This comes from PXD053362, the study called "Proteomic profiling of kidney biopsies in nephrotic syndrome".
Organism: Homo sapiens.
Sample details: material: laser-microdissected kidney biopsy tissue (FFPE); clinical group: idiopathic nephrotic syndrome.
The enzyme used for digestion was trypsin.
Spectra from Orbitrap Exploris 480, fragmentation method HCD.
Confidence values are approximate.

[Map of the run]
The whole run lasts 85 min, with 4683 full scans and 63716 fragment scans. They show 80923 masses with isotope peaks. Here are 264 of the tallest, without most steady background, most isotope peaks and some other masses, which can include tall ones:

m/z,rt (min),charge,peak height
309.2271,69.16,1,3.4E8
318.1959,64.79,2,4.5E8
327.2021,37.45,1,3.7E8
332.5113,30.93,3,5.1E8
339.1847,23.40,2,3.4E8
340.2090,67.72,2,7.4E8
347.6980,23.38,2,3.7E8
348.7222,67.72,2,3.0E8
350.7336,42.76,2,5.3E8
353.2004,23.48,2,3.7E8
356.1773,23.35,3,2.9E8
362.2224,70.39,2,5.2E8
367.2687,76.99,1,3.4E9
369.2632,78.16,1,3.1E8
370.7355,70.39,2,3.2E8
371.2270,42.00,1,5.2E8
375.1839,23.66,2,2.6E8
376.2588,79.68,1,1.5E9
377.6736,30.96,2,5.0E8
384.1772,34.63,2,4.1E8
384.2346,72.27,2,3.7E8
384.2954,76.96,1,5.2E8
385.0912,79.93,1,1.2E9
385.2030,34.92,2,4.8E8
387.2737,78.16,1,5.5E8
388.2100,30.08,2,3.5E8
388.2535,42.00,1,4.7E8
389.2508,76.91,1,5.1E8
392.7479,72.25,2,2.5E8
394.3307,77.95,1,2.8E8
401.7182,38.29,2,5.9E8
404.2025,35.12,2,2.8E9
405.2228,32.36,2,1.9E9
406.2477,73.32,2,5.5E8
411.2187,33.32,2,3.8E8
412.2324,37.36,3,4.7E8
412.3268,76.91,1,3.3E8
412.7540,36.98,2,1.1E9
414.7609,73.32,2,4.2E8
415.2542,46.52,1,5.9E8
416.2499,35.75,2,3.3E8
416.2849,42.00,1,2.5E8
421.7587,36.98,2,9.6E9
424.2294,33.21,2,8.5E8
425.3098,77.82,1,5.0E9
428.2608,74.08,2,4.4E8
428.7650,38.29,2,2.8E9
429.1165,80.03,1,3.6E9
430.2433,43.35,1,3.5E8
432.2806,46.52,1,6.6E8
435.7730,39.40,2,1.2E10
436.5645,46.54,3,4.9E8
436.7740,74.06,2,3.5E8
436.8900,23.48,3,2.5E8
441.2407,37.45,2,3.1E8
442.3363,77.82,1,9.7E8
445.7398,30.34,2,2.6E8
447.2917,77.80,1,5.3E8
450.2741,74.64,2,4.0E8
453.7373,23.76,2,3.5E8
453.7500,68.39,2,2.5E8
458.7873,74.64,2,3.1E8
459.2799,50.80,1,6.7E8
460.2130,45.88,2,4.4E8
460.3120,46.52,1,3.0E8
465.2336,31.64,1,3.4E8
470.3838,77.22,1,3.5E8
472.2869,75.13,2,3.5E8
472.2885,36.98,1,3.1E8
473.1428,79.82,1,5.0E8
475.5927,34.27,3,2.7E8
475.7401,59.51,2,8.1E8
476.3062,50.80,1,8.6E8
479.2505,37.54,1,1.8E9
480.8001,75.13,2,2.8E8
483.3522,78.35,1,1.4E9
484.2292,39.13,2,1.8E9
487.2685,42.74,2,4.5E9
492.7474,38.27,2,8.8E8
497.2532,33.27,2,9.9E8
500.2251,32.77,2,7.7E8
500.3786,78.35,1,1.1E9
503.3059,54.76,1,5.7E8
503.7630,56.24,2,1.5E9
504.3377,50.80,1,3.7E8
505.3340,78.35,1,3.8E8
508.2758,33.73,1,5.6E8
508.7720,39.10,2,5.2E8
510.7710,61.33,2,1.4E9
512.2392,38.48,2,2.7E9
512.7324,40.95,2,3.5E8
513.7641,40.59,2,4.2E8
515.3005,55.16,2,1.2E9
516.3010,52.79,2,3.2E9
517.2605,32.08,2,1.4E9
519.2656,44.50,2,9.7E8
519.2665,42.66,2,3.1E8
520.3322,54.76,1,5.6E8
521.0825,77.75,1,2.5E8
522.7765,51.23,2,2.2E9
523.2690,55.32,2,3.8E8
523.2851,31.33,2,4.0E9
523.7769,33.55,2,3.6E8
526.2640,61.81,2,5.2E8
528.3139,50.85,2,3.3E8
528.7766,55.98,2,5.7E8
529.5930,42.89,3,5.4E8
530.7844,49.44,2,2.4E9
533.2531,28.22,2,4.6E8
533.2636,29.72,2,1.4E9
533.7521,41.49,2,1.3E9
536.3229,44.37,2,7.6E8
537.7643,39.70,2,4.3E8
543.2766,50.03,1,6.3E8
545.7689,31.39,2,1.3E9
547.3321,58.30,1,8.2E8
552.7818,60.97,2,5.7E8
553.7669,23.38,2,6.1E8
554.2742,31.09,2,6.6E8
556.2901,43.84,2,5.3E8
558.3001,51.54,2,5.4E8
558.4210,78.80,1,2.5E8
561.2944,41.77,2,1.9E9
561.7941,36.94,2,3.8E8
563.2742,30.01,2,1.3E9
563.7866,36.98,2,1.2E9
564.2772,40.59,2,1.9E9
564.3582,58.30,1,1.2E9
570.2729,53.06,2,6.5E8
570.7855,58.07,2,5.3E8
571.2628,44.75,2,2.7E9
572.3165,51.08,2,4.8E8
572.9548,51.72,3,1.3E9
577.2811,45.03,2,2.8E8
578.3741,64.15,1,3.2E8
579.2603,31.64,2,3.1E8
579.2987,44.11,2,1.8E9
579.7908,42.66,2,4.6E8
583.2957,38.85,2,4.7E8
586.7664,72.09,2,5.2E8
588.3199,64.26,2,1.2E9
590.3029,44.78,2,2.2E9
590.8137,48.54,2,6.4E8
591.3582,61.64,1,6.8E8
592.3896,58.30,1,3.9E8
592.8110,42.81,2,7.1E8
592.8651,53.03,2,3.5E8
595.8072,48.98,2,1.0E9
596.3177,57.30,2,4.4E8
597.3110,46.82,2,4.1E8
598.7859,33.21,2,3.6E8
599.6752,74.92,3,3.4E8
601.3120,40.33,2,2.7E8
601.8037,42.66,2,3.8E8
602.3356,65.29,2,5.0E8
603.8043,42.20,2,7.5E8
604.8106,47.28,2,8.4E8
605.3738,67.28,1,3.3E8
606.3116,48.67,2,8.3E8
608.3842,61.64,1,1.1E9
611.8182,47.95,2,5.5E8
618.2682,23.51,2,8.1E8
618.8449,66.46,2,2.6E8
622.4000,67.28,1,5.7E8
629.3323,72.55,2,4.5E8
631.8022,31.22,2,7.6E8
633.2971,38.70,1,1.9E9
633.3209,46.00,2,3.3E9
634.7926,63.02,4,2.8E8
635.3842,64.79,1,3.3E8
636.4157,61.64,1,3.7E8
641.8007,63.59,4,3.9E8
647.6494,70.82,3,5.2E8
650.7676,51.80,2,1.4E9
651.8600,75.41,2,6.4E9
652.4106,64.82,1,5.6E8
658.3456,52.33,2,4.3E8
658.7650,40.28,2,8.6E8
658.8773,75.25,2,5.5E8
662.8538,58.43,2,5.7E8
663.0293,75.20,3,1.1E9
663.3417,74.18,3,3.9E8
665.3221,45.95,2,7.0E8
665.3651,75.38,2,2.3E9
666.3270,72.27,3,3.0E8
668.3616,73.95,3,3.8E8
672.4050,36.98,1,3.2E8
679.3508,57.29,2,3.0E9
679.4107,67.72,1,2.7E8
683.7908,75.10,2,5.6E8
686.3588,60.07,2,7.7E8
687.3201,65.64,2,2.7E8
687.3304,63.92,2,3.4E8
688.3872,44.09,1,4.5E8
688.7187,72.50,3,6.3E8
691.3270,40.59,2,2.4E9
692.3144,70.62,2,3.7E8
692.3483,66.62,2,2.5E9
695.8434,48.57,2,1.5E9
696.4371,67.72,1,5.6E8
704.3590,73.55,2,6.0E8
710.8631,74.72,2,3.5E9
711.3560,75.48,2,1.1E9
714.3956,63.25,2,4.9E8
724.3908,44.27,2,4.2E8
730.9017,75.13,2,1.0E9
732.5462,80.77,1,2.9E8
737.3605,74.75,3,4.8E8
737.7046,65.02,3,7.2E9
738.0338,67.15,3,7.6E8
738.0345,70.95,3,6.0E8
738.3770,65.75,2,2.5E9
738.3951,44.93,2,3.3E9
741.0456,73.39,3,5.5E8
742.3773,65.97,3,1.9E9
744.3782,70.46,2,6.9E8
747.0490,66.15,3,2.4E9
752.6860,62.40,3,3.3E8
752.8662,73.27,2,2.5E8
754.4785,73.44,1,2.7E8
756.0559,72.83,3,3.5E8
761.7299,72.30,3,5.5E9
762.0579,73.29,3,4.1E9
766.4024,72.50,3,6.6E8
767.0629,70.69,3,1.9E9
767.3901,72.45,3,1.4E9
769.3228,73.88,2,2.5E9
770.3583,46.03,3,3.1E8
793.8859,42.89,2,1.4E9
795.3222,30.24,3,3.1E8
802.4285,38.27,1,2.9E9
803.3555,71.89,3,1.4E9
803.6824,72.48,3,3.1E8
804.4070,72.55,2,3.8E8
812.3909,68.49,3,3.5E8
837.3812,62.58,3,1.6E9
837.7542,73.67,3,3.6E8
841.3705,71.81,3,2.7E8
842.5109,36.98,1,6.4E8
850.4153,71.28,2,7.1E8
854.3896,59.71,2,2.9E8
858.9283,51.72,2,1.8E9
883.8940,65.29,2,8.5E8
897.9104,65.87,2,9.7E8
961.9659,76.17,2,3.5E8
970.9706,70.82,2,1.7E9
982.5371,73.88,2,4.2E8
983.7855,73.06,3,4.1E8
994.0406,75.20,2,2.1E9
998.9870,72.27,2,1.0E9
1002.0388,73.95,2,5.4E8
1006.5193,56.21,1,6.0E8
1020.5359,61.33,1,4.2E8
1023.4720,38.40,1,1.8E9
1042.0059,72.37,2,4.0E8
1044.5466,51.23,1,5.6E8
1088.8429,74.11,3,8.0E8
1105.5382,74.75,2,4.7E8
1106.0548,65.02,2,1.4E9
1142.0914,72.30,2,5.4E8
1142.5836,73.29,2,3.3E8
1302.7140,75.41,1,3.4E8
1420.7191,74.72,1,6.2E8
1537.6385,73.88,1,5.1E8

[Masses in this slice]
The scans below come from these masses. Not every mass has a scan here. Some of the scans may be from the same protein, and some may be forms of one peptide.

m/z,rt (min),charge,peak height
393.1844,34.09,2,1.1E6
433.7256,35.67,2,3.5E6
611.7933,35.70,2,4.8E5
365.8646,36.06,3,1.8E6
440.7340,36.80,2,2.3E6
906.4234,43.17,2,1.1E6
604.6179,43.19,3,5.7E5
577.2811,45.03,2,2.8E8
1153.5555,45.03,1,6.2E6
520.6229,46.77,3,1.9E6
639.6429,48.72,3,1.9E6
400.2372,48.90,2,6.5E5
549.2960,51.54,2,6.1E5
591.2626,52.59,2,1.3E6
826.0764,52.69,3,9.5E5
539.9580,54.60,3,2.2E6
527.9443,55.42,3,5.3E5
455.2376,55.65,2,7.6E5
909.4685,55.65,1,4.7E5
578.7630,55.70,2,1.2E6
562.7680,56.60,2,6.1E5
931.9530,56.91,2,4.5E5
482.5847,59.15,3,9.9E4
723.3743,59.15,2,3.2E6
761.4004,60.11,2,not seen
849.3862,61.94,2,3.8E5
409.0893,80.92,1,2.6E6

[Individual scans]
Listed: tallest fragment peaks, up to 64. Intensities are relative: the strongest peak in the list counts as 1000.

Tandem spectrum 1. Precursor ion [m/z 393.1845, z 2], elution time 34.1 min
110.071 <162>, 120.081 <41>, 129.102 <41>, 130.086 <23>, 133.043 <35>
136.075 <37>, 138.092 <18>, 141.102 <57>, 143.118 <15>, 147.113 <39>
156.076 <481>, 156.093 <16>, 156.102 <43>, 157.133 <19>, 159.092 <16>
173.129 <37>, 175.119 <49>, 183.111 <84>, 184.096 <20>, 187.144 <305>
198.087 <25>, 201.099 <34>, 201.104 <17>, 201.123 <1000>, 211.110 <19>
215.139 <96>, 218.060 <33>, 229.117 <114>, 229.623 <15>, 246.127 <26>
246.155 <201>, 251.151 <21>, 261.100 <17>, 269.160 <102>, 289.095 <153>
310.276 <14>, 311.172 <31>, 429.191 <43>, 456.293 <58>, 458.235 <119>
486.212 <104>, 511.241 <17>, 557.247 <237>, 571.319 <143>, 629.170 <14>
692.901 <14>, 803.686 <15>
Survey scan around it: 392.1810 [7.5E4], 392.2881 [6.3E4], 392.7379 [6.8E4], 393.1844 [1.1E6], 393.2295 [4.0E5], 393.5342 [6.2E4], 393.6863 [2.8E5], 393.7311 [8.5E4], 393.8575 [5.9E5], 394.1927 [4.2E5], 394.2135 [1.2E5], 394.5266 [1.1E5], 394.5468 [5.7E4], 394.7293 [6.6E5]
Peaks accounted for: 156.076 [y1 +H], 269.160 [y2 +I], 429.191 [y3 +C[Carbamidomethyl]], 486.212 [y4 +G], 557.247 [y5 +A], 229.117 [b2 +DL], 251.151 [y2-H2O], 211.110 [b2-H2O], 201.123 [a2], 218.060 [GC[Carbamidomethyl] internal], 289.095 [AGC[Carbamidomethyl] internal], 110.071 [imm. H], 133.043 [imm. C(cam)]
Match: DLAGC[Carbamidomethyl]IH
Chance of being right: 0.98

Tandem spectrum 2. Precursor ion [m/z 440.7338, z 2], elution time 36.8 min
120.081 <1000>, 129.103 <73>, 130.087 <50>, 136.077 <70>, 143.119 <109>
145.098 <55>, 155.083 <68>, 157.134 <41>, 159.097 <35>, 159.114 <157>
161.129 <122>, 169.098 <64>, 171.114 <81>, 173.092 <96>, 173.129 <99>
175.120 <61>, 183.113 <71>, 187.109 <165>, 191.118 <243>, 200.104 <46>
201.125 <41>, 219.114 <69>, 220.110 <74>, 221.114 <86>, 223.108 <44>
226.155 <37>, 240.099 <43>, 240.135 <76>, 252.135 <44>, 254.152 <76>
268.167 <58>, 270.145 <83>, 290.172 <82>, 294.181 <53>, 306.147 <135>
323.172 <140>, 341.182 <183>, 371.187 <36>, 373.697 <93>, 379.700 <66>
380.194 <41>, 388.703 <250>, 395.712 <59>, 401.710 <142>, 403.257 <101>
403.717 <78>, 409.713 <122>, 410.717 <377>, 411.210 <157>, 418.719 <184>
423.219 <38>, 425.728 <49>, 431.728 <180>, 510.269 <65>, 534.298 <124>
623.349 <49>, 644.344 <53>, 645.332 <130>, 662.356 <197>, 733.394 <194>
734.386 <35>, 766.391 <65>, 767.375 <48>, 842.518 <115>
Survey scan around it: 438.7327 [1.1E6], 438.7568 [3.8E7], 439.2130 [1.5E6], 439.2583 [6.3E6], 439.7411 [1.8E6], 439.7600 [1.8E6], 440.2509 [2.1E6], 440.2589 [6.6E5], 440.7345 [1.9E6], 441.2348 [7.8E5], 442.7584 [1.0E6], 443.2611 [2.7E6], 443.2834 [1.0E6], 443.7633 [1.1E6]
Peaks accounted for: 290.172 [y2 +E[Methyl]K], 403.257 [y3 +L], 534.298 [y4 +M], 662.356 [y5 +Q], 733.394 [y6 +A], 219.114 [b2 +FA], 129.103 [y1-H2O], 130.087 [y1-NH3], 644.344 [y5-H2O], 645.332 [y5-NH3], 323.172 [y5-NH3 2+], 191.118 [a2], 431.728 [precursor-H2O 2+], 120.081 [imm. F]
Match: FAQMLE[Methyl]K
Chance of being right: 0.60
Alternatives: FAQMLEK[Methyl] [0.30]
The site of the modification is ambiguous.

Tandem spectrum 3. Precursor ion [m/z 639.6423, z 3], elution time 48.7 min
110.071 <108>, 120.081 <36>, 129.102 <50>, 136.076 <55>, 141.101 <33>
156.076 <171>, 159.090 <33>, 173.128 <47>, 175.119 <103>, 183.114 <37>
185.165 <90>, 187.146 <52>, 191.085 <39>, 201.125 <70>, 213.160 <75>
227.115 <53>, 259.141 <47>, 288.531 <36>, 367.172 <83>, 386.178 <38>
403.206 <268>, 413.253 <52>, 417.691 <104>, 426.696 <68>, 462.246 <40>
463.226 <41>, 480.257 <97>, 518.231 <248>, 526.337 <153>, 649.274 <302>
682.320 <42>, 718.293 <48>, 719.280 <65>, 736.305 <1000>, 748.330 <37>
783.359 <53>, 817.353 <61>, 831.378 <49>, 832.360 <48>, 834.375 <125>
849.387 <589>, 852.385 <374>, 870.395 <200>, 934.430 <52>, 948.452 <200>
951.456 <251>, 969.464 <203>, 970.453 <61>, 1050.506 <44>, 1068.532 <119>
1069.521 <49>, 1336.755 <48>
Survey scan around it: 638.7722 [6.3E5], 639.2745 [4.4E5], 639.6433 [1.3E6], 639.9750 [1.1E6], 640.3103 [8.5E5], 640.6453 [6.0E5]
Peaks accounted for: 175.119 [y1 +R], 403.206 [y3 +NN], 518.231 [y4 +D], 649.274 [y5 +M], 736.305 [y6 +S], 849.387 [y7 +L], 948.452 [y8 +V], 367.172 [b3 +QTH], 480.257 [b4 +I], 682.320 [b6 +SD], 783.359 [b7 +T], 870.395 [b8 +S], 969.464 [b9 +V], 1068.532 [b10 +V], 386.178 [y3-NH3], 718.293 [y6-H2O], 719.280 [y6-NH3], 831.378 [y7-H2O], 832.360 [y7-NH3], 462.246 [b4-H2O], 463.226 [b4-NH3], 852.385 [b8-H2O], 426.696 [b8-H2O 2+], 951.456 [b9-H2O], 173.128 [IS-CO internal], 183.114 [IS-H2O internal], 185.165 [VL-CO internal], 201.125 [IS internal], 213.160 [VL internal], 110.071 [imm. H]
Match: QTHISDTSVVLSMDNNR
Chance of being right: 0.99

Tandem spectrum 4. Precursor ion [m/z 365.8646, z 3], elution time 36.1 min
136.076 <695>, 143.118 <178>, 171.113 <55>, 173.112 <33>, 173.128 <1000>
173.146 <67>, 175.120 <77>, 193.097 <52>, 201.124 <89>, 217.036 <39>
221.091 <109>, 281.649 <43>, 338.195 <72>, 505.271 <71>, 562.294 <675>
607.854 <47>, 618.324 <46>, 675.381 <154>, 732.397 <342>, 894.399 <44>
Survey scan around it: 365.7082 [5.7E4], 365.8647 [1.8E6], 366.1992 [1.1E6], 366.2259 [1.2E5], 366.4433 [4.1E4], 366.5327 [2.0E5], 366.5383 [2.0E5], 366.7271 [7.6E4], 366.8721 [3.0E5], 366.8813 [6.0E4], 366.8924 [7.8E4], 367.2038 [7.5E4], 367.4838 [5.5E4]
Peaks accounted for: 175.120 [y1 +R], 505.271 [y4 +GSK[Carboxymethyl]], 562.294 [y5 +G], 281.649 [y5 2+], 675.381 [y6 +L], 338.195 [y6 2+], 732.397 [y7 +G], 201.124 [b2 +SL], 173.128 [a2], 143.118 [GL-CO internal], 171.113 [GL internal], 193.097 [YG-CO internal], 221.091 [YG internal], 136.076 [imm. Y]
Match: SLYGLGGSK[Carboxymethyl]R
Chance of being right: 0.70
Alternatives: none of these [0.30]

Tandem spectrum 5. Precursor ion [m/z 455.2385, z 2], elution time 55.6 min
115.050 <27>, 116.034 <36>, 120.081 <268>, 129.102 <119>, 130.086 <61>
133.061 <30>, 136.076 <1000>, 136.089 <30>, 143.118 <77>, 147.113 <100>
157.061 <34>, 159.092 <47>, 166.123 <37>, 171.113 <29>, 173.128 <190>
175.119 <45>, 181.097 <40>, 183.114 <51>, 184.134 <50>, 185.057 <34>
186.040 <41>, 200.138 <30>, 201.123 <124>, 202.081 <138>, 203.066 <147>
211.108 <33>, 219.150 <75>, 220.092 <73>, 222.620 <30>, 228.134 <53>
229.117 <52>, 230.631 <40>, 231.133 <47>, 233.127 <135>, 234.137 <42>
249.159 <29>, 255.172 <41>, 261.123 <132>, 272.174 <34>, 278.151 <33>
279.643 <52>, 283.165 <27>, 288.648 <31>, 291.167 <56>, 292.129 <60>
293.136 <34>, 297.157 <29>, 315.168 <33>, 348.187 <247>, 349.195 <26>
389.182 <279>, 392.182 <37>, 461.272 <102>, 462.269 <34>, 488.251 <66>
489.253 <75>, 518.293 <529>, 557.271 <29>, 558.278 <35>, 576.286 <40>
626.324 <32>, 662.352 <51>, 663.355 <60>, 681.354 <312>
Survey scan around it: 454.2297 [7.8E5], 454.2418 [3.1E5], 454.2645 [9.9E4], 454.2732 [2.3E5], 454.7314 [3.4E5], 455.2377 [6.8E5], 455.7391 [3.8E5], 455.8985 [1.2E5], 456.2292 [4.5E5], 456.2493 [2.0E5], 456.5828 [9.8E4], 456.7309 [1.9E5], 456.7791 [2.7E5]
Peaks accounted for: 147.113 [y1 +K], 291.167 [y3 +GS], 348.187 [y4 +G], 461.272 [y5 +L], 518.293 [y6 +G], 681.354 [y7 +Y], 116.034 [b1 +[Formyl]-S], 229.117 [b2 +L], 392.182 [b3 +Y], 129.102 [y1-H2O], 130.086 [y1-NH3], 211.108 [b2-H2O], 201.123 [a2], 115.050 [GG internal], 143.118 [GL-CO internal], 171.113 [GL internal], 202.081 [GGS internal], 228.134 [GLG internal], 315.168 [LGGS internal], 136.076 [imm. Y]
Match: [Formyl]-SLYGLGGSK
Chance of being right: 0.85
Alternatives: none of these [0.15]

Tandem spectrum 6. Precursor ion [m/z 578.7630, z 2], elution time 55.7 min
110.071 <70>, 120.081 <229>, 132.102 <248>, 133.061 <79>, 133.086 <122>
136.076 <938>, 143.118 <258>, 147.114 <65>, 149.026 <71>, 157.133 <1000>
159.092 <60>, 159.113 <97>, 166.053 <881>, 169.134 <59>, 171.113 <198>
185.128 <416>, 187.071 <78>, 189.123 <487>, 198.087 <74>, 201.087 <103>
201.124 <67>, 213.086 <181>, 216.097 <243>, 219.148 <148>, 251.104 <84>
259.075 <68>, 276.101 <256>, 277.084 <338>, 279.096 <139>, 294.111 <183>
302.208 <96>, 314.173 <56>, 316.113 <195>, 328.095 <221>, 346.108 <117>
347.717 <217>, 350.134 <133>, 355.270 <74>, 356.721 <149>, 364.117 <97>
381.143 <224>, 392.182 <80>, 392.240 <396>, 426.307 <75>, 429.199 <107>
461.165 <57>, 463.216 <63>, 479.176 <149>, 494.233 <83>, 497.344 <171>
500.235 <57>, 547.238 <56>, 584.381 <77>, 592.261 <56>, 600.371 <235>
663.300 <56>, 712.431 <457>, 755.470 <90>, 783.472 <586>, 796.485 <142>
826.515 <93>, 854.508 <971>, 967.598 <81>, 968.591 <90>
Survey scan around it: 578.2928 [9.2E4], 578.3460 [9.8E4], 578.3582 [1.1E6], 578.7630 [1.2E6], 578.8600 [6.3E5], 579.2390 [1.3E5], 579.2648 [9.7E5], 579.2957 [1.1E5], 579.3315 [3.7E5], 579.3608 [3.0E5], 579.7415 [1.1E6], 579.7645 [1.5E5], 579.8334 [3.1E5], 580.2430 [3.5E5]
Peaks accounted for: 166.053 [y1 +M[Oxidation]], 294.111 [y2 +Q], 381.143 [y3 +S], 494.233 [y4 +L], 185.128 [b2 +AL], 463.216 [b4 +YD], 663.300 [b6 +AE], 276.101 [y2-H2O], 277.084 [y2-NH3], 364.117 [y3-NH3], 157.133 [a2], 314.173 [AEL internal], 316.113 [DAE internal], 350.134 [YDA internal], 392.182 [LYD internal], 429.199 [DAEL internal], 479.176 [YDAE internal], 136.076 [imm. Y]
Match: ALYDAELSQM[Oxidation]
Chance of being right: 0.99

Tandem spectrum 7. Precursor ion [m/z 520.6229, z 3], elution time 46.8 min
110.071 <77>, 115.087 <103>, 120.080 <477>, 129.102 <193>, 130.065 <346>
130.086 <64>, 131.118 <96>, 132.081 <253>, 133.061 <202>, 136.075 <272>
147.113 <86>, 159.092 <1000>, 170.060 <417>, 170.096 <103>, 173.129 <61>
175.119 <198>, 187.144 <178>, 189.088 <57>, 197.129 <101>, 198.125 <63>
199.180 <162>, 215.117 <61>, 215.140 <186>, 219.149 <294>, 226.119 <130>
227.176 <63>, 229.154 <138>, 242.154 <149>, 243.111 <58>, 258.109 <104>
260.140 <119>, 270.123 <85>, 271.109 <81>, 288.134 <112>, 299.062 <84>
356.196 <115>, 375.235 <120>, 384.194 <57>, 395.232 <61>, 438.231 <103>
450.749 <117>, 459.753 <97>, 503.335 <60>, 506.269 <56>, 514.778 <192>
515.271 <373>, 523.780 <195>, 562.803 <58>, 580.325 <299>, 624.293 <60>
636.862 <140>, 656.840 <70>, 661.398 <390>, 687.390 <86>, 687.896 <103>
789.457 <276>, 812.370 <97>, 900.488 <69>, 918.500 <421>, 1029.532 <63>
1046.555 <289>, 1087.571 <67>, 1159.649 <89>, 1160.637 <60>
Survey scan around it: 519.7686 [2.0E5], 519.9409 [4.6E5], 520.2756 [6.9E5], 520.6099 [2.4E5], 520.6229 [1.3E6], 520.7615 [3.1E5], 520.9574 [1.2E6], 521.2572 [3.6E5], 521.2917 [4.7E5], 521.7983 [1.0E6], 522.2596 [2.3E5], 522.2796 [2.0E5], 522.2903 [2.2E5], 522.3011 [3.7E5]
Peaks accounted for: 175.119 [y1 +R], 375.235 [y3 +TV], 661.398 [y6 +GTK], 789.457 [y7 +Q], 395.232 [y7 2+], 918.500 [y8 +E], 459.753 [y8 2+], 1046.555 [y9 +Q], 523.780 [y9 2+], 1159.649 [y10 +L], 580.325 [y10 2+], 636.862 [y11 2+ +L], 687.390 [y12 2+ +T], 288.134 [b2 +WT], 900.488 [y8-H2O], 450.749 [y8-H2O 2+], 1029.532 [y9-NH3], 514.778 [y9-H2O 2+], 515.271 [y9-NH3 2+], 270.123 [b2-H2O], 260.140 [a2], 187.144 [TL-CO internal], 197.129 [TL-H2O internal], 199.180 [LL-CO internal], 215.140 [TL internal], 227.176 [LL internal], 258.109 [QE internal], 159.092 [imm. W], 687.896 [y12 2+ isotope]
Match: WTLLQEQGTKTVR
Chance of being right: 0.99

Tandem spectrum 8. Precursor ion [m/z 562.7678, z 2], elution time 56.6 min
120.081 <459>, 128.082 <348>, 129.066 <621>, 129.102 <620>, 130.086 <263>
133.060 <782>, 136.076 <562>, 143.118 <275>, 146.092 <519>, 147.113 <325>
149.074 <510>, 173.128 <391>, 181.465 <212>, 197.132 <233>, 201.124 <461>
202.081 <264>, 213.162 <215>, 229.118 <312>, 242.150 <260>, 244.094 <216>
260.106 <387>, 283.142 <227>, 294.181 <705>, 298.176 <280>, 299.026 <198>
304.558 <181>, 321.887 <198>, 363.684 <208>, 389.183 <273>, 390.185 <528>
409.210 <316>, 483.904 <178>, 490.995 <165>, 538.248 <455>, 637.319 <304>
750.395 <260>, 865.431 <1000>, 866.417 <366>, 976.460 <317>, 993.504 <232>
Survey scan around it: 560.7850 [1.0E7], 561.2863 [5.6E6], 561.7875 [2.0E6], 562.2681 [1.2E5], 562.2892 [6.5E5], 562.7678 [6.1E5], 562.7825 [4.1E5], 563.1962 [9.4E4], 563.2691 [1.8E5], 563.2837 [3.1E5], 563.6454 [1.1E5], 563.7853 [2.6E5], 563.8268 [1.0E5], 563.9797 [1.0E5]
Peaks accounted for: 147.113 [y1 +K], 294.181 [y2 +F], 409.210 [y3 +D], 538.248 [y4 +E], 637.319 [y5 +V], 750.395 [y6 +L], 865.431 [y7 +D], 993.504 [y8 +Q], 260.106 [b2 +MQ], 129.102 [y1-H2O], 130.086 [y1-NH3], 976.460 [y8-NH3], 120.081 [imm. F]
Match: MQDLVEDFK
Chance of being right: 0.99

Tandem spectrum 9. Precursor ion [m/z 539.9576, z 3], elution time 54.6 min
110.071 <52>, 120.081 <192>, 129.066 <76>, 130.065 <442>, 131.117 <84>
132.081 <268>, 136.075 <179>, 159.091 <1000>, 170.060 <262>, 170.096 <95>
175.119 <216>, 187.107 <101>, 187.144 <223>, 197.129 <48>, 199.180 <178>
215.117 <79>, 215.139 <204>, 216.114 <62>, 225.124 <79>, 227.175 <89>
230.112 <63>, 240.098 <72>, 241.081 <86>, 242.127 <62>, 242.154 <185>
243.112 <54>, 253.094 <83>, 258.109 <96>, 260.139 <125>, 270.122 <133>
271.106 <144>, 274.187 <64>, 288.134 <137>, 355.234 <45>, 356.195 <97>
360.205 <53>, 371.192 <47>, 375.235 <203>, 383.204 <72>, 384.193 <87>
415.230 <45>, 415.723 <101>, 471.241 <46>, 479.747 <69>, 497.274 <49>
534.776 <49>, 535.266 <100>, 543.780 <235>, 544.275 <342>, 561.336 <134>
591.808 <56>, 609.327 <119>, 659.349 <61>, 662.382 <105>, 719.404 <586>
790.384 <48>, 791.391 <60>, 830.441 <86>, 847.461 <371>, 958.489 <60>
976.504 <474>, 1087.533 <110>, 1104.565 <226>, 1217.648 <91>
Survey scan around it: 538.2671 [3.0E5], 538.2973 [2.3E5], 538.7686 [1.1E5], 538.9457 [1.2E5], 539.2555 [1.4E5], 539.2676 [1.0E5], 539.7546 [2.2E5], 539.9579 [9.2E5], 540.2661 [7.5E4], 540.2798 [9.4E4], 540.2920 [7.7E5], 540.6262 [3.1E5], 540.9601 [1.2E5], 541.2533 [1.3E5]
Relative to scan 7, this peptide measures about 58.00 Da heavier. Shared peaks include that scan's b2, y1 and y3. Moved by the same mass: that scan's y6 to 719.404, y7 to 847.461, y8 to 976.504, y9 to 1104.565, y10 to 1217.648.
Peaks accounted for: 175.119 [y1 +R], 274.187 [y2 +V], 375.235 [y3 +T], 561.336 [y4 +K[Carboxymethyl]], 662.382 [y5 +T], 719.404 [y6 +G], 360.205 [y6 2+], 847.461 [y7 +Q], 976.504 [y8 +E], 1104.565 [y9 +Q], 1217.648 [y10 +L], 609.327 [y10 2+], 288.134 [b2 +WT], 830.441 [y7-NH3], 415.230 [y7-H2O 2+], 415.723 [y7-NH3 2+], 958.489 [y8-H2O], 479.747 [y8-H2O 2+], 1087.533 [y9-NH3], 543.780 [y9-H2O 2+], 544.275 [y9-NH3 2+], 270.122 [b2-H2O], 383.204 [b3-H2O], 260.139 [a2], 187.144 [TL-CO internal], 197.129 [TL-H2O internal], 199.180 [LL-CO internal], 215.139 [TL internal], 227.175 [LL internal], 230.112 [QE-CO internal], 240.098 [QE-H2O internal], 258.109 [QE internal], 355.234 [LLQ internal], 371.192 [LQE internal], 159.091 [imm. W]
Match: WTLLQEQGTK[Carboxymethyl]TVR
Chance of being right: 0.75
Alternatives: none of these [0.25]

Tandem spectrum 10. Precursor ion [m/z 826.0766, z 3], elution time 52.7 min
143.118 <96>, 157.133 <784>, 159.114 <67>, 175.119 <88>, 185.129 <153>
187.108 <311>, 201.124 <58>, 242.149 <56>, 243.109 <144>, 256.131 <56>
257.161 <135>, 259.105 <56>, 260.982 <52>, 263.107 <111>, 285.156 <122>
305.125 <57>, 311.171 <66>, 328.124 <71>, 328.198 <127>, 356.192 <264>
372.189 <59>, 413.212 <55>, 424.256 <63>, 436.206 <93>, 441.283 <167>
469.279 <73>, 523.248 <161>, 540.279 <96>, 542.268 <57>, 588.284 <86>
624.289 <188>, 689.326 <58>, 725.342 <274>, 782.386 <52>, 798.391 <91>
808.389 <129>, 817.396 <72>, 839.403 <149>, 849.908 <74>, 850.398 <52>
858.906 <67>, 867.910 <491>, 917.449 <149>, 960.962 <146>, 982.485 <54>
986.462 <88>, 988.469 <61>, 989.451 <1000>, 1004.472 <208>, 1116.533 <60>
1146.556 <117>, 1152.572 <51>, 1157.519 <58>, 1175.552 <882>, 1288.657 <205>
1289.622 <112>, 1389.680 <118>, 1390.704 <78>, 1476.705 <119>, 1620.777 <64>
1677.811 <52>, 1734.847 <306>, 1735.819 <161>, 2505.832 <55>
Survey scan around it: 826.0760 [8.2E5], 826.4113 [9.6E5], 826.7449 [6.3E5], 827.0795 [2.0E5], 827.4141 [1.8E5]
Peaks accounted for: 175.119 [y1 +R], 523.248 [y5], 624.289 [y6 +T], 725.342 [y7 +T], 989.451 [y9 +YT], 1175.552 [y10 +K[Carboxymethyl]], 588.284 [y10 2+], 1288.657 [y11 +I], 1389.680 [y12 +T], 1476.705 [y13 +S], 782.386 [y14 2+ +S], 1620.777 [y15 +G], 1677.811 [y16 +G], 839.403 [y16 2+], 1734.847 [y17 +G], 867.910 [y17 2+], 917.449 [y18 2+ +V], 960.962 [y19 2+ +S], 1004.472 [y20 2+ +S], 1146.556 [y24 2+], 185.129 [b2 +AI], 242.149 [b3 +G], 356.192 [b5 +GG], 469.279 [b6 +L], 808.389 [y8-H2O], 858.906 [y17-H2O 2+], 982.485 [b13-H2O], 817.396 [b18-NH3 2+], 157.133 [a2], 328.198 [a5], 441.283 [a6], 159.114 [SV-CO internal], 187.108 [SV internal], 201.124 [LS internal], 259.105 [GGGS internal], 285.156 [IGGG internal]
Match: AIGGGLSSVGGGSSTIK[Carboxymethyl]YTTTSSSSR
Chance of being right: 0.75
Alternatives: none of these [0.25]

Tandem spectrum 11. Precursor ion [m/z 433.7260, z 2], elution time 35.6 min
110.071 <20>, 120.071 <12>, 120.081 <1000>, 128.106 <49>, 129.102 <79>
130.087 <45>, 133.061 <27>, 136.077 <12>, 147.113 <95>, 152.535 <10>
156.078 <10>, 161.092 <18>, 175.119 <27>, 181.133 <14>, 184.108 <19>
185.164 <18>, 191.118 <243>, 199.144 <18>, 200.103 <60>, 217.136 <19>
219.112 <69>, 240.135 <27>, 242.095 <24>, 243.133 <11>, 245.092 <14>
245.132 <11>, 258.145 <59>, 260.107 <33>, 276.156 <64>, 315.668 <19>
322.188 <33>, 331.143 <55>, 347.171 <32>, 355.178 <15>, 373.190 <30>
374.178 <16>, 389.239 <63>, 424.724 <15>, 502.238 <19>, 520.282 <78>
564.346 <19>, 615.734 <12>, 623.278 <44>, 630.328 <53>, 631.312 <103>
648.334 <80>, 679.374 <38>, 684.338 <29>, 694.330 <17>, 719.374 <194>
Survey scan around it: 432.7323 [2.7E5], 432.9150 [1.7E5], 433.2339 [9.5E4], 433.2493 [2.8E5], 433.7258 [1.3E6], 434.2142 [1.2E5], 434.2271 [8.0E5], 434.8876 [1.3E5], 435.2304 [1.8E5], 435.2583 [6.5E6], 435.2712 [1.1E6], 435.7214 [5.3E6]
Peaks accounted for: 147.113 [y1 +K], 276.156 [y2 +E], 389.239 [y3 +L], 520.282 [y4 +M], 648.334 [y5 +Q], 719.374 [y6 +A], 219.112 [b2 +FA], 347.171 [b3 +Q], 129.102 [y1-H2O], 130.087 [y1-NH3], 258.145 [y2-H2O], 630.328 [y5-H2O], 631.312 [y5-NH3], 315.668 [y5-H2O 2+], 191.118 [a2], 424.724 [precursor-H2O 2+], 200.103 [AQ internal], 217.136 [ML-CO internal], 243.133 [LE internal], 245.132 [ML internal], 260.107 [QM internal], 331.143 [AQM internal], 373.190 [QML internal], 120.081 [imm. F]
Match: FAQMLEK
Chance of being right: 0.99

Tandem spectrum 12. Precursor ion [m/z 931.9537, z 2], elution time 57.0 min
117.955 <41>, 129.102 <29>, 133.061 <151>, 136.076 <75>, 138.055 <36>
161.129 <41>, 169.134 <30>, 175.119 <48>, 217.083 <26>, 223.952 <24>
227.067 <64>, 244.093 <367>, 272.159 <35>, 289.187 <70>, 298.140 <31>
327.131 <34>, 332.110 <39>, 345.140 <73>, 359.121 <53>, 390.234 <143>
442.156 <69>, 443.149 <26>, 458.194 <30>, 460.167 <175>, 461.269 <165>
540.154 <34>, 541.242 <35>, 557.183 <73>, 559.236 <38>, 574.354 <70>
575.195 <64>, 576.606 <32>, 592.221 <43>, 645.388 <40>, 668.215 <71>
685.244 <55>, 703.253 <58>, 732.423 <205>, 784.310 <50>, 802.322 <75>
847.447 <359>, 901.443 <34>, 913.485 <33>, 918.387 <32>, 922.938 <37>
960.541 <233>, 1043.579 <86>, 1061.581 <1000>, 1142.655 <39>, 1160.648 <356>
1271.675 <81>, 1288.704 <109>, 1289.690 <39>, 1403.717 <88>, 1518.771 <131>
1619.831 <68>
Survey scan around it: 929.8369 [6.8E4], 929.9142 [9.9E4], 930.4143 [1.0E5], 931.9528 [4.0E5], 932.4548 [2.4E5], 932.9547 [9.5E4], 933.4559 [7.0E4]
Peaks accounted for: no ion series assigned
Match: unassigned

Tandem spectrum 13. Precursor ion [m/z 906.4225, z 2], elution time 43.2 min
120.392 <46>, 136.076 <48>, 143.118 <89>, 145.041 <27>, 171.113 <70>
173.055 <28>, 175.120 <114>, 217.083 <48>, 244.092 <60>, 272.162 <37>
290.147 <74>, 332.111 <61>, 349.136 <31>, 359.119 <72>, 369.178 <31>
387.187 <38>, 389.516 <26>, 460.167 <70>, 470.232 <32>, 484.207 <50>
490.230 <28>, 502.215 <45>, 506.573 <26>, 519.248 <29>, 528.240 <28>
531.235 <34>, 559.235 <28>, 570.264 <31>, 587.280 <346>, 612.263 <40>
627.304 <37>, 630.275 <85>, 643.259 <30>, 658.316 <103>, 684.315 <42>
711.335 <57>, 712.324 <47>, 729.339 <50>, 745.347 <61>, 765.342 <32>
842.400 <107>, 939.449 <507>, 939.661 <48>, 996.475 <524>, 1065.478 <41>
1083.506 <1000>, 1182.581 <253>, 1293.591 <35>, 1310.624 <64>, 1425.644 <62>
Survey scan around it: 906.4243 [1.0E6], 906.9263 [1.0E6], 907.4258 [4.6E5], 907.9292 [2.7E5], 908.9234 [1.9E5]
Peaks accounted for: 175.120 [y1 +R], 290.147 [y2 +D], 490.230 [y4 +AE], 587.280 [y5 +P], 658.316 [y6 +A], 745.347 [y7 +S], 842.400 [y8 +P], 939.449 [y9 +P], 470.232 [y9 2+], 996.475 [y10 +G], 1083.506 [y11 +S], 1182.581 [y12 +V], 1310.624 [y13 +Q], 1425.644 [y14 +D], 171.113 [b2 +GL], 272.162 [b3 +T], 387.187 [b4 +D], 502.215 [b5 +D], 630.275 [b6 +Q], 729.339 [b7 +V], 1065.478 [y11-H2O], 1293.591 [y13-NH3], 369.178 [b4-H2O], 484.207 [b5-H2O], 612.263 [b6-H2O], 711.335 [b7-H2O], 712.324 [b7-NH3], 143.118 [a2], 217.083 [TD internal], 244.092 [DQ internal], 332.111 [TDD internal], 359.119 [DDQ internal], 460.167 [TDDQ internal]
Match: GLTDDQVSGPPSAPAEDR
Chance of being right: 0.99

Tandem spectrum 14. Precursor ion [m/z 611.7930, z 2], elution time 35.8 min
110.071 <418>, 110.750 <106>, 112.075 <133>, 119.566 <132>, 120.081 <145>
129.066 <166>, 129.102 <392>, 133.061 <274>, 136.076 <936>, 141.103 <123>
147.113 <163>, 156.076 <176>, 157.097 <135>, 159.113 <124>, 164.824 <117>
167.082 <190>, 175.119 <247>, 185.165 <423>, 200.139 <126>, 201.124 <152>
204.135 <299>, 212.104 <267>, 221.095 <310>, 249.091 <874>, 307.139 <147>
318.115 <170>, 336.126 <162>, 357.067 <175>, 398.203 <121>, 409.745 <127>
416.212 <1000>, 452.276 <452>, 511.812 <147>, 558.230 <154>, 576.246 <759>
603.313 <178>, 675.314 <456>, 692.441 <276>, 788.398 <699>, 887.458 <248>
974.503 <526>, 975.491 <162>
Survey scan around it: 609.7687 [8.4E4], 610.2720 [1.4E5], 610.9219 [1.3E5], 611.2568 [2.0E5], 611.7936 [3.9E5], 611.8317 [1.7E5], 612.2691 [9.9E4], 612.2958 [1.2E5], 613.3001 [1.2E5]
Peaks accounted for: 147.113 [y1 +K], 204.135 [y2 +G], 416.212 [y4 +PD], 576.246 [y5 +C[Carbamidomethyl]], 675.314 [y6 +V], 788.398 [y7 +L], 887.458 [y8 +V], 974.503 [y9 +S], 249.091 [b2 +M[Oxidation]T], 336.126 [b3 +S], 129.102 [y1-H2O], 398.203 [y4-H2O], 558.230 [y5-H2O], 318.115 [b3-H2O], 221.095 [a2]
Match: M[Oxidation]TSVLVC[Carbamidomethyl]PDGK
Chance of being right: 0.99

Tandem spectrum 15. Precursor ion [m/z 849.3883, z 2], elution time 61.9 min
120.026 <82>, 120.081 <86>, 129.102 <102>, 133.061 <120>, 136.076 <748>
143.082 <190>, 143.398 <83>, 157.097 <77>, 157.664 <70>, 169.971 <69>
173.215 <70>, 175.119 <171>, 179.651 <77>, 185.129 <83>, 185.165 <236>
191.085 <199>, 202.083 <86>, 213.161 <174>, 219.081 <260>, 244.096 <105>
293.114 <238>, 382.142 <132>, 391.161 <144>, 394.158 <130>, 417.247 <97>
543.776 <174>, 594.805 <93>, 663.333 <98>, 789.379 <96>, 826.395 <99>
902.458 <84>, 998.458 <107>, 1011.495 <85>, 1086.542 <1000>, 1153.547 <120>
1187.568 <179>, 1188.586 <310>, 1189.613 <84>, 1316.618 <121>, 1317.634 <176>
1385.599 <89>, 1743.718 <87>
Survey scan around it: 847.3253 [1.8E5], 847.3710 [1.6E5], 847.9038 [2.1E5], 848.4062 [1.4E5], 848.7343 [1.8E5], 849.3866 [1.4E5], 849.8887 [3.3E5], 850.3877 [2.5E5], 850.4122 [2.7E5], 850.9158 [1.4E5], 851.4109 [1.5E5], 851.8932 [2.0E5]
Peaks accounted for: 175.119 [y1 +R], 417.247 [y3 +LE], 789.379 [y6 +EQD], 902.458 [y7 +L], 1086.542 [y9 +PS], 543.776 [y9 2+], 1187.568 [y10 +T], 1316.618 [y11 +E], 219.081 [b2 +SM], 382.142 [b3 +Y], 191.085 [a2], 293.114 [YE internal], 394.158 [YET internal], 136.076 [imm. Y]
Match: SMYETPSLEQDLER
Chance of being right: 0.99

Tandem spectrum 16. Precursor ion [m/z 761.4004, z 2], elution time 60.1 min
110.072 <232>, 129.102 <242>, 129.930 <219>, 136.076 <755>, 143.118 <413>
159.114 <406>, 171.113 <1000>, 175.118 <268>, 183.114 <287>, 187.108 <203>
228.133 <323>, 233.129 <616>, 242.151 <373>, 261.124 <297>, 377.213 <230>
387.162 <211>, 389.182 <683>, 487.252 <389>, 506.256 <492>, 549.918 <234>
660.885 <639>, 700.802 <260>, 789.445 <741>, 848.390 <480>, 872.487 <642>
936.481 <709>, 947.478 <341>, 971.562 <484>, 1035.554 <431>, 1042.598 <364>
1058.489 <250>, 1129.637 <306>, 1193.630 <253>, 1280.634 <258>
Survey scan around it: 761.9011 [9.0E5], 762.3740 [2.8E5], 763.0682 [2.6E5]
Peaks accounted for: 175.118 [y1 +R], 377.213 [y3 +TT], 506.256 [y4 +E], 789.445 [y7 +GLI], 936.481 [y8 +M[Oxidation]], 1035.554 [y9 +V], 1193.630 [y11 +SA], 1280.634 [y12 +S], 171.113 [b2 +VA], 242.151 [b3 +A], 487.252 [b6 +SSA], 872.487 [y8-CH4SO], 143.118 [a2]
Match: VAASSAVM[Oxidation]GLIETTR
Chance of being right: 0.99

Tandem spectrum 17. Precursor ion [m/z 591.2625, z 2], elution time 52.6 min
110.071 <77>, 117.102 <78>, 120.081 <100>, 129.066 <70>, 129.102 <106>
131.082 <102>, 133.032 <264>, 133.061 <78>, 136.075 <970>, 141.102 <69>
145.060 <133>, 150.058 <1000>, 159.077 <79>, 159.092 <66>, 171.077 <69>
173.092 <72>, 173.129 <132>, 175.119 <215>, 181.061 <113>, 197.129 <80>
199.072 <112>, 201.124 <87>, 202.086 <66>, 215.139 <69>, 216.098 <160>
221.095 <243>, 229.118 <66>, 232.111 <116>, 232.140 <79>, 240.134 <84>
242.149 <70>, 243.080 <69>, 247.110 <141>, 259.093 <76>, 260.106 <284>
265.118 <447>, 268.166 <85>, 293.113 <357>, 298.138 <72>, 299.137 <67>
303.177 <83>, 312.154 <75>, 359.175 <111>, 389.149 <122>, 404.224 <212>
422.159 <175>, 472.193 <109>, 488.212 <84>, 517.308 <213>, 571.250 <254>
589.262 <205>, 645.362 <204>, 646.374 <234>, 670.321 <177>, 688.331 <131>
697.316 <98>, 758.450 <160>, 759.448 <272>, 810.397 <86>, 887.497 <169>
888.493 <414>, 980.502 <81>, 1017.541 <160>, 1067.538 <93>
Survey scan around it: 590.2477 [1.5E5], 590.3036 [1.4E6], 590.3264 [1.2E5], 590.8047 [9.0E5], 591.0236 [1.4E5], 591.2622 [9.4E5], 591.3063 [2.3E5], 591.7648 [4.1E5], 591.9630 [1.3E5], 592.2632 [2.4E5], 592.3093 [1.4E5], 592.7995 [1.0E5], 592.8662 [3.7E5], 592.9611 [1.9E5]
Peaks accounted for: 150.058 [y1 +M], 221.095 [y2 +A], 260.106 [b2 +VC[Carbamidomethyl]], 359.175 [b3 +V], 488.212 [b4 +E], 589.262 [b5 +T], 688.331 [b6 +V], 571.250 [b5-H2O], 670.321 [b6-H2O], 232.111 [a2], 216.098 [SGA internal], 389.149 [C[Carbamidomethyl]VE internal]
Match: VC[Carbamidomethyl]VETVESGAM
Chance of being right: 0.99

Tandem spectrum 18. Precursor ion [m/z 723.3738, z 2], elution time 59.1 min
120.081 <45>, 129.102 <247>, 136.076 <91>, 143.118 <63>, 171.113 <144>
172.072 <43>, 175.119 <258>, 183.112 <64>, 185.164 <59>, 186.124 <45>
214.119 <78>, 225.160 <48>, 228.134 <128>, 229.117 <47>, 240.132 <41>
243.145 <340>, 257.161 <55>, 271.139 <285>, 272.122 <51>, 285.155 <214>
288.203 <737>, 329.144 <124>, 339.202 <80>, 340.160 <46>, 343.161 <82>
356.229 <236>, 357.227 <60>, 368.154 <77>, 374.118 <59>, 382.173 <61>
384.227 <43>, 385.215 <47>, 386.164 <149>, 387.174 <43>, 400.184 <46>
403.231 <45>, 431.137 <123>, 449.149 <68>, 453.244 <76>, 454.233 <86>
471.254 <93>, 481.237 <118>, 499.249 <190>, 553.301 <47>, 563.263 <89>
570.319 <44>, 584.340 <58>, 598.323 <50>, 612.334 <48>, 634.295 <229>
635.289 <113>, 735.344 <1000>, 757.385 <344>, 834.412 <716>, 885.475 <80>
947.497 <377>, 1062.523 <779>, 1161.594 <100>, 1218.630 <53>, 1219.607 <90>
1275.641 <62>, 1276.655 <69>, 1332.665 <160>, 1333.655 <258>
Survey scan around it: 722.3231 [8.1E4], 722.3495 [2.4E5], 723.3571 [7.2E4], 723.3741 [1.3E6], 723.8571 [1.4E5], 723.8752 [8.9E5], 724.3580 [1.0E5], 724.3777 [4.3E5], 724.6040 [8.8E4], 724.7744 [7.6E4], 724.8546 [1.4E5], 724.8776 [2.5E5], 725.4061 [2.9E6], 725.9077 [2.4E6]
Peaks accounted for: 175.119 [y1 +R], 288.203 [y2 +I], 403.231 [y3 +D], 563.263 [y4 +C[Carbamidomethyl]], 634.295 [y5 +A], 735.344 [y6 +T], 834.412 [y7 +V], 947.497 [y8 +L], 1062.523 [y9 +D], 1161.594 [y10 +V], 1275.641 [y12 +GG], 1332.665 [y13 +G], 171.113 [b2 +IG], 228.134 [b3 +G], 285.155 [b4 +G], 384.227 [b5 +V], 499.249 [b6 +D], 612.334 [b7 +L], 385.215 [y3-H2O], 481.237 [b6-H2O], 143.118 [a2], 257.161 [a4], 356.229 [a5], 471.254 [a6], 584.340 [a7], 172.072 [GGG internal], 214.119 [GGV internal], 229.117 [DL internal], 271.139 [GGGV internal], 272.122 [GVD internal], 329.144 [GGVD internal], 1276.655 [y12 isotope]
Match: IGGGVDLVTAC[Carbamidomethyl]DIR
Chance of being right: 0.99

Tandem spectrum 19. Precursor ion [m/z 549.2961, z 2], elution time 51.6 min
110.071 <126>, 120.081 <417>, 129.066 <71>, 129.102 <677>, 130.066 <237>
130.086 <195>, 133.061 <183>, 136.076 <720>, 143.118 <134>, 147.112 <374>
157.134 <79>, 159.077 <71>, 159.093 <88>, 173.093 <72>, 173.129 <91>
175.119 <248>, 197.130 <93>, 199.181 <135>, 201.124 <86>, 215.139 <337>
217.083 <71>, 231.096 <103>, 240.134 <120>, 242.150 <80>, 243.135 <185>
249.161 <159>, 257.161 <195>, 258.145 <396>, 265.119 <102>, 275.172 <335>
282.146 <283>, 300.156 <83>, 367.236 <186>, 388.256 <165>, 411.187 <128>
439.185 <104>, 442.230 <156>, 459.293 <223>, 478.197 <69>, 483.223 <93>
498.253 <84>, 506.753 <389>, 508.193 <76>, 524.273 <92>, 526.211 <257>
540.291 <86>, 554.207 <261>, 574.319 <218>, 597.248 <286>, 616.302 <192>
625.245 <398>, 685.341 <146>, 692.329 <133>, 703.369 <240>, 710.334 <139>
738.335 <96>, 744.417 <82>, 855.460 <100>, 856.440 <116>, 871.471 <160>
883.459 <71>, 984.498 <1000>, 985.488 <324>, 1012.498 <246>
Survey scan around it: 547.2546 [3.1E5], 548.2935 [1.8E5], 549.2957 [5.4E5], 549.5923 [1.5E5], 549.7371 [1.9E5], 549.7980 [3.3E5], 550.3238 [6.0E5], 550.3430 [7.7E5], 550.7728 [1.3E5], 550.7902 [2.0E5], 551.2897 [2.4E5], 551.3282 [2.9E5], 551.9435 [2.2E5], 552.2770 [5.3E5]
Peaks accounted for: 147.112 [y1 +K], 275.172 [y2 +Q], 388.256 [y3 +L], 459.293 [y4 +A], 574.319 [y5 +D], 685.341 [y6 +E[Dehydrated]], 855.460 [y8 +GL], 984.498 [y9 +E], 243.135 [b2 +LE], 300.156 [b3 +G], 524.273 [b5 +LE[Dehydrated]], 710.334 [b7 +DA], 129.102 [y1-H2O], 130.086 [y1-NH3], 257.161 [y2-H2O], 258.145 [y2-NH3], 282.146 [b3-H2O], 692.329 [b7-H2O], 215.139 [a2], 540.291 [precursor-H2O 2+], 411.187 [EGLE[Dehydrated] internal]
Match: LEGLE[Dehydrated]DALQK
Chance of being right: 0.65
Alternatives: LE[Dehydrated]GLEDALQK [0.10]; none of these [0.25]
The site of the modification is ambiguous.

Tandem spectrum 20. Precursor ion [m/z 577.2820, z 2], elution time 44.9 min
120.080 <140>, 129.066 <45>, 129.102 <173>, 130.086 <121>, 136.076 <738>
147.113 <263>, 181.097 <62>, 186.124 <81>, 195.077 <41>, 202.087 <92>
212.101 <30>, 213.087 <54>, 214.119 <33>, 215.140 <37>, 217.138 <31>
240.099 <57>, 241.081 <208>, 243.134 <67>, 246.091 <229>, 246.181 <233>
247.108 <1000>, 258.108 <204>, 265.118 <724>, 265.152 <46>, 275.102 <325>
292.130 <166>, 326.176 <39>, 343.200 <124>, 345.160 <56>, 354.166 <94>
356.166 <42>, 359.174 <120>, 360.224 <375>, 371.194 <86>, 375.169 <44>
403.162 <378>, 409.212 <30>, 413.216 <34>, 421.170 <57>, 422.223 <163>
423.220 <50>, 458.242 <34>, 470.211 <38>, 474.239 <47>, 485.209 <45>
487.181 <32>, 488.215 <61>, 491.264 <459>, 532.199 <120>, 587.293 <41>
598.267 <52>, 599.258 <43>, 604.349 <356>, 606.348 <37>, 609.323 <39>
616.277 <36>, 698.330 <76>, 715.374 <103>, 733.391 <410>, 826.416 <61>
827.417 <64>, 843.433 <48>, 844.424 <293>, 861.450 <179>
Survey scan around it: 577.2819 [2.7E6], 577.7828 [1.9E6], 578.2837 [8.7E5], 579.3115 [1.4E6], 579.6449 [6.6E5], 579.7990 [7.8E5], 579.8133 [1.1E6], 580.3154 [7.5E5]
Peaks accounted for: 147.113 [y1 +K], 246.181 [y2 +V], 360.224 [y3 +N], 491.264 [y4 +M], 604.349 [y5 +L], 733.391 [y6 +E], 861.450 [y7 +Q], 421.170 [b3 +EYQ], 129.102 [y1-H2O], 130.086 [y1-NH3], 343.200 [y3-NH3], 474.239 [y4-NH3], 715.374 [y6-H2O], 843.433 [y7-H2O], 844.424 [y7-NH3], 422.223 [y7-H2O 2+], 275.102 [b2-H2O], 403.162 [b3-H2O], 532.199 [b4-H2O], 265.118 [a2], 186.124 [NV-CO internal], 214.119 [NV internal], 215.140 [EL-CO internal], 240.099 [QE-H2O internal], 243.134 [EL internal], 246.091 [MN internal], 258.108 [QE internal], 292.130 [YQ internal], 345.160 [MNV internal], 359.174 [LMN internal], 371.194 [QEL internal], 458.242 [LMNV internal], 488.215 [ELMN internal], 136.076 [imm. Y]
Match: EYQELMNVK
Chance of being right: 0.99

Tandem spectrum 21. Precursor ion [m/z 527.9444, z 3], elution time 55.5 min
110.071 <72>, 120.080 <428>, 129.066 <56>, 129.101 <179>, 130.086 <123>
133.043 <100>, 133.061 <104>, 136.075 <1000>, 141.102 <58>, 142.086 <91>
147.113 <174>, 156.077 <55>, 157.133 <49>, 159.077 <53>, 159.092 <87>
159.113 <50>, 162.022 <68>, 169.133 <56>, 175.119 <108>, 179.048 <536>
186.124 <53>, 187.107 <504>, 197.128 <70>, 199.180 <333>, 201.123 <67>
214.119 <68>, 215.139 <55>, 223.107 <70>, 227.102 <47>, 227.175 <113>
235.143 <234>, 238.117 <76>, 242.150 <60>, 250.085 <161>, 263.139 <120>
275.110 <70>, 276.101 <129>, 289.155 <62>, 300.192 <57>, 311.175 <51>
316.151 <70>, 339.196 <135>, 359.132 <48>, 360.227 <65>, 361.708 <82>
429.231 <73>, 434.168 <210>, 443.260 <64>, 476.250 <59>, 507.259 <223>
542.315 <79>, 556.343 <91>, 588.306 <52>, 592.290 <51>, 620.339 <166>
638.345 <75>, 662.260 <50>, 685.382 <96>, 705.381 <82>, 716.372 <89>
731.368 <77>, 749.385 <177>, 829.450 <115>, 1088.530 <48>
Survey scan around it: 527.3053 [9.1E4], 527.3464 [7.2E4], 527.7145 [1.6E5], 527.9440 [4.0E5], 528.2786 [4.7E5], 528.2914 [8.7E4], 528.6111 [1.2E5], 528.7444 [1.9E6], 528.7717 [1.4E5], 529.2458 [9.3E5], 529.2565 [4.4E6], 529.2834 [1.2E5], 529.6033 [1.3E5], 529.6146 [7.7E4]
Peaks accounted for: 147.113 [y1 +K], 360.227 [y3 +NV], 507.259 [y4 +M[Oxidation]], 620.339 [y5 +L], 749.385 [y6 +E], 227.175 [b2 +LL], 542.315 [b4 +K[Carboxymethyl]E], 705.381 [b5 +Y], 129.101 [y1-H2O], 130.086 [y1-NH3], 443.260 [y4-CH4SO], 556.343 [y5-CH4SO], 731.368 [y6-H2O], 199.180 [a2], 429.231 [LK[Carboxymethyl]E internal], 136.075 [imm. Y]
Match: LLK[Carboxymethyl]EYQELM[Oxidation]NVK
Chance of being right: 0.70
Alternatives: none of these [0.30]

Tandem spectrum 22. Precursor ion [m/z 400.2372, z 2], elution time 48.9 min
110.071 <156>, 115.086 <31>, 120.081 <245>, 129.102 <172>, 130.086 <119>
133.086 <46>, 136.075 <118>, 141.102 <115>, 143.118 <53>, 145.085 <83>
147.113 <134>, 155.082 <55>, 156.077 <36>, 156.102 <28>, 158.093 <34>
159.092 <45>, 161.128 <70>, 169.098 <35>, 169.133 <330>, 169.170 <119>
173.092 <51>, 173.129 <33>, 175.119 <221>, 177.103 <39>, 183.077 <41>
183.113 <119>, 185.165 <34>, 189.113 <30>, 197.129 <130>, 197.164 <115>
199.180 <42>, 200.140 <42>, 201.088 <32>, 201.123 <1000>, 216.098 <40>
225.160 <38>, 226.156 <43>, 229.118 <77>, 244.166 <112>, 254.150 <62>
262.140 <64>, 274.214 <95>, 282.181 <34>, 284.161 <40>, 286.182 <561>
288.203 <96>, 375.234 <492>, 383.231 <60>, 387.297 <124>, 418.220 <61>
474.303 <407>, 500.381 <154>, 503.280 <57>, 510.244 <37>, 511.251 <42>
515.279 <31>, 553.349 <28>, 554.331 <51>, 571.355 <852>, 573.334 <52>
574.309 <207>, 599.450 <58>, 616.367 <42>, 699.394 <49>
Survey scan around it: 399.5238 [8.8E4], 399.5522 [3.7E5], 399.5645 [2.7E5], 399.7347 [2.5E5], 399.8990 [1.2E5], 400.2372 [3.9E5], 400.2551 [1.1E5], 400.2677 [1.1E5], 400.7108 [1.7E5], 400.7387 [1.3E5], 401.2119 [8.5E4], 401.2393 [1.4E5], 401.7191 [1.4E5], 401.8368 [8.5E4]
Peaks accounted for: 175.119 [y1 +R], 288.203 [y2 +L], 375.234 [y3 +S], 474.303 [y4 +V], 571.355 [y5 +P], 286.182 [y5 2+], 229.118 [b2 +DL], 158.093 [y1-NH3], 553.349 [y5-H2O], 554.331 [y5-NH3], 201.123 [a2], 169.133 [PV-CO internal], 197.129 [PV internal], 284.161 [PVS internal]
Match: DLPVSLR
Chance of being right: 0.95

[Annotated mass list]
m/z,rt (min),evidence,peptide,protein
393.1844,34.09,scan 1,DLAGC[Carbamidomethyl]IH,IDH2
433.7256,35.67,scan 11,FAQMLEK,IDH2
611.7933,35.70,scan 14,M[Oxidation]TSVLVC[Carbamidomethyl]PDGK,IDH2 (or a close relative)
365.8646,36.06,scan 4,SLYGLGGSK[Carboxymethyl]R (uncertain),"KRT6A (or a close relative), a contaminant, if the peptide is right"
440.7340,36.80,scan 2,FAQMLE[Methyl]K (site uncertain),IDH2
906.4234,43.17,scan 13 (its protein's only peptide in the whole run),GLTDDQVSGPPSAPAEDR,TFG (rests on one peptide)
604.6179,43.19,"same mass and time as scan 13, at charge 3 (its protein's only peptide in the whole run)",GLTDDQVSGPPSAPAEDR,TFG (rests on one peptide)
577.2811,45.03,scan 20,EYQELMNVK,"KRT6A (or a close relative), a contaminant"
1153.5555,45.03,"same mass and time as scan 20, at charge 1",EYQELMNVK,"KRT6A (or a close relative), a contaminant"
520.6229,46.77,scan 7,WTLLQEQGTKTVR,"KRT6A (or a close relative), a contaminant"
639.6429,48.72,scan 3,QTHISDTSVVLSMDNNR,"KRT6A (or a close relative), a contaminant"
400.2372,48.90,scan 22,DLPVSLR,ACE
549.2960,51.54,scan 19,LEGLE[Dehydrated]DALQK (uncertain),"KRT6A (or a close relative), a contaminant, if the peptide is right"
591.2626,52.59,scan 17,VC[Carbamidomethyl]VETVESGAM,IDH2
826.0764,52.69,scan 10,AIGGGLSSVGGGSSTIK[Carboxymethyl]YTTTSSSSR (uncertain),"KRT6A (or a close relative), a contaminant, if the peptide is right"
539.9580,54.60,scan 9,WTLLQEQGTK[Carboxymethyl]TVR (uncertain),"KRT6A (or a close relative), a contaminant, if the peptide is right"
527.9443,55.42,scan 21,LLK[Carboxymethyl]EYQELM[Oxidation]NVK (uncertain),"KRT6A (or a close relative), a contaminant, if the peptide is right"
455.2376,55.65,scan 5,[Formyl]-SLYGLGGSK,"KRT6A (or a close relative), a contaminant"
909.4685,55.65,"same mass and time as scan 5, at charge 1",[Formyl]-SLYGLGGSK,"KRT6A (or a close relative), a contaminant"
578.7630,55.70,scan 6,ALYDAELSQM[Oxidation],"KRT6A (or a close relative), a contaminant"
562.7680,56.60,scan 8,MQDLVEDFK,"KRT6A (or a close relative), a contaminant"
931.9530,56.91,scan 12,not assigned,-
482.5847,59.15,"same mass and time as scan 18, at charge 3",IGGGVDLVTAC[Carbamidomethyl]DIR,ECH1
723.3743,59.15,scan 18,IGGGVDLVTAC[Carbamidomethyl]DIR,ECH1
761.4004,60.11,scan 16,VAASSAVM[Oxidation]GLIETTR,ECHDC2
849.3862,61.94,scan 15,SMYETPSLEQDLER,ACE
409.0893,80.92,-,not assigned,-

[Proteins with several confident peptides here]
- Scans 1, 2, 11, 14 and 17: 4 peptides of Isocitrate dehydrogenase [NADP], mitochondrial (IDH2, P48735). These scans cover residues 330-340, 394-411 and 414-420 of its 452 residues. 1 of the peptides could also come from a close relative.
- Scans 3, 5, 6, 7, 8 and 20: 6 peptides of Keratin, type II cytoskeletal 6A (KRT6A, P02538), a common contaminant. These scans cover residues 60-68, 195-207, 242-250, 300-326 and 447-455 of its 564 residues. Each could also come from a close relative. Scans 4, 9, 10, 19 and 21 may belong here too.
- Scans 15 and 22: 2 peptides of Angiotensin-converting enzyme (ACE, P12821). These scans cover residues 403-409 and 827-840 of its 1306 residues.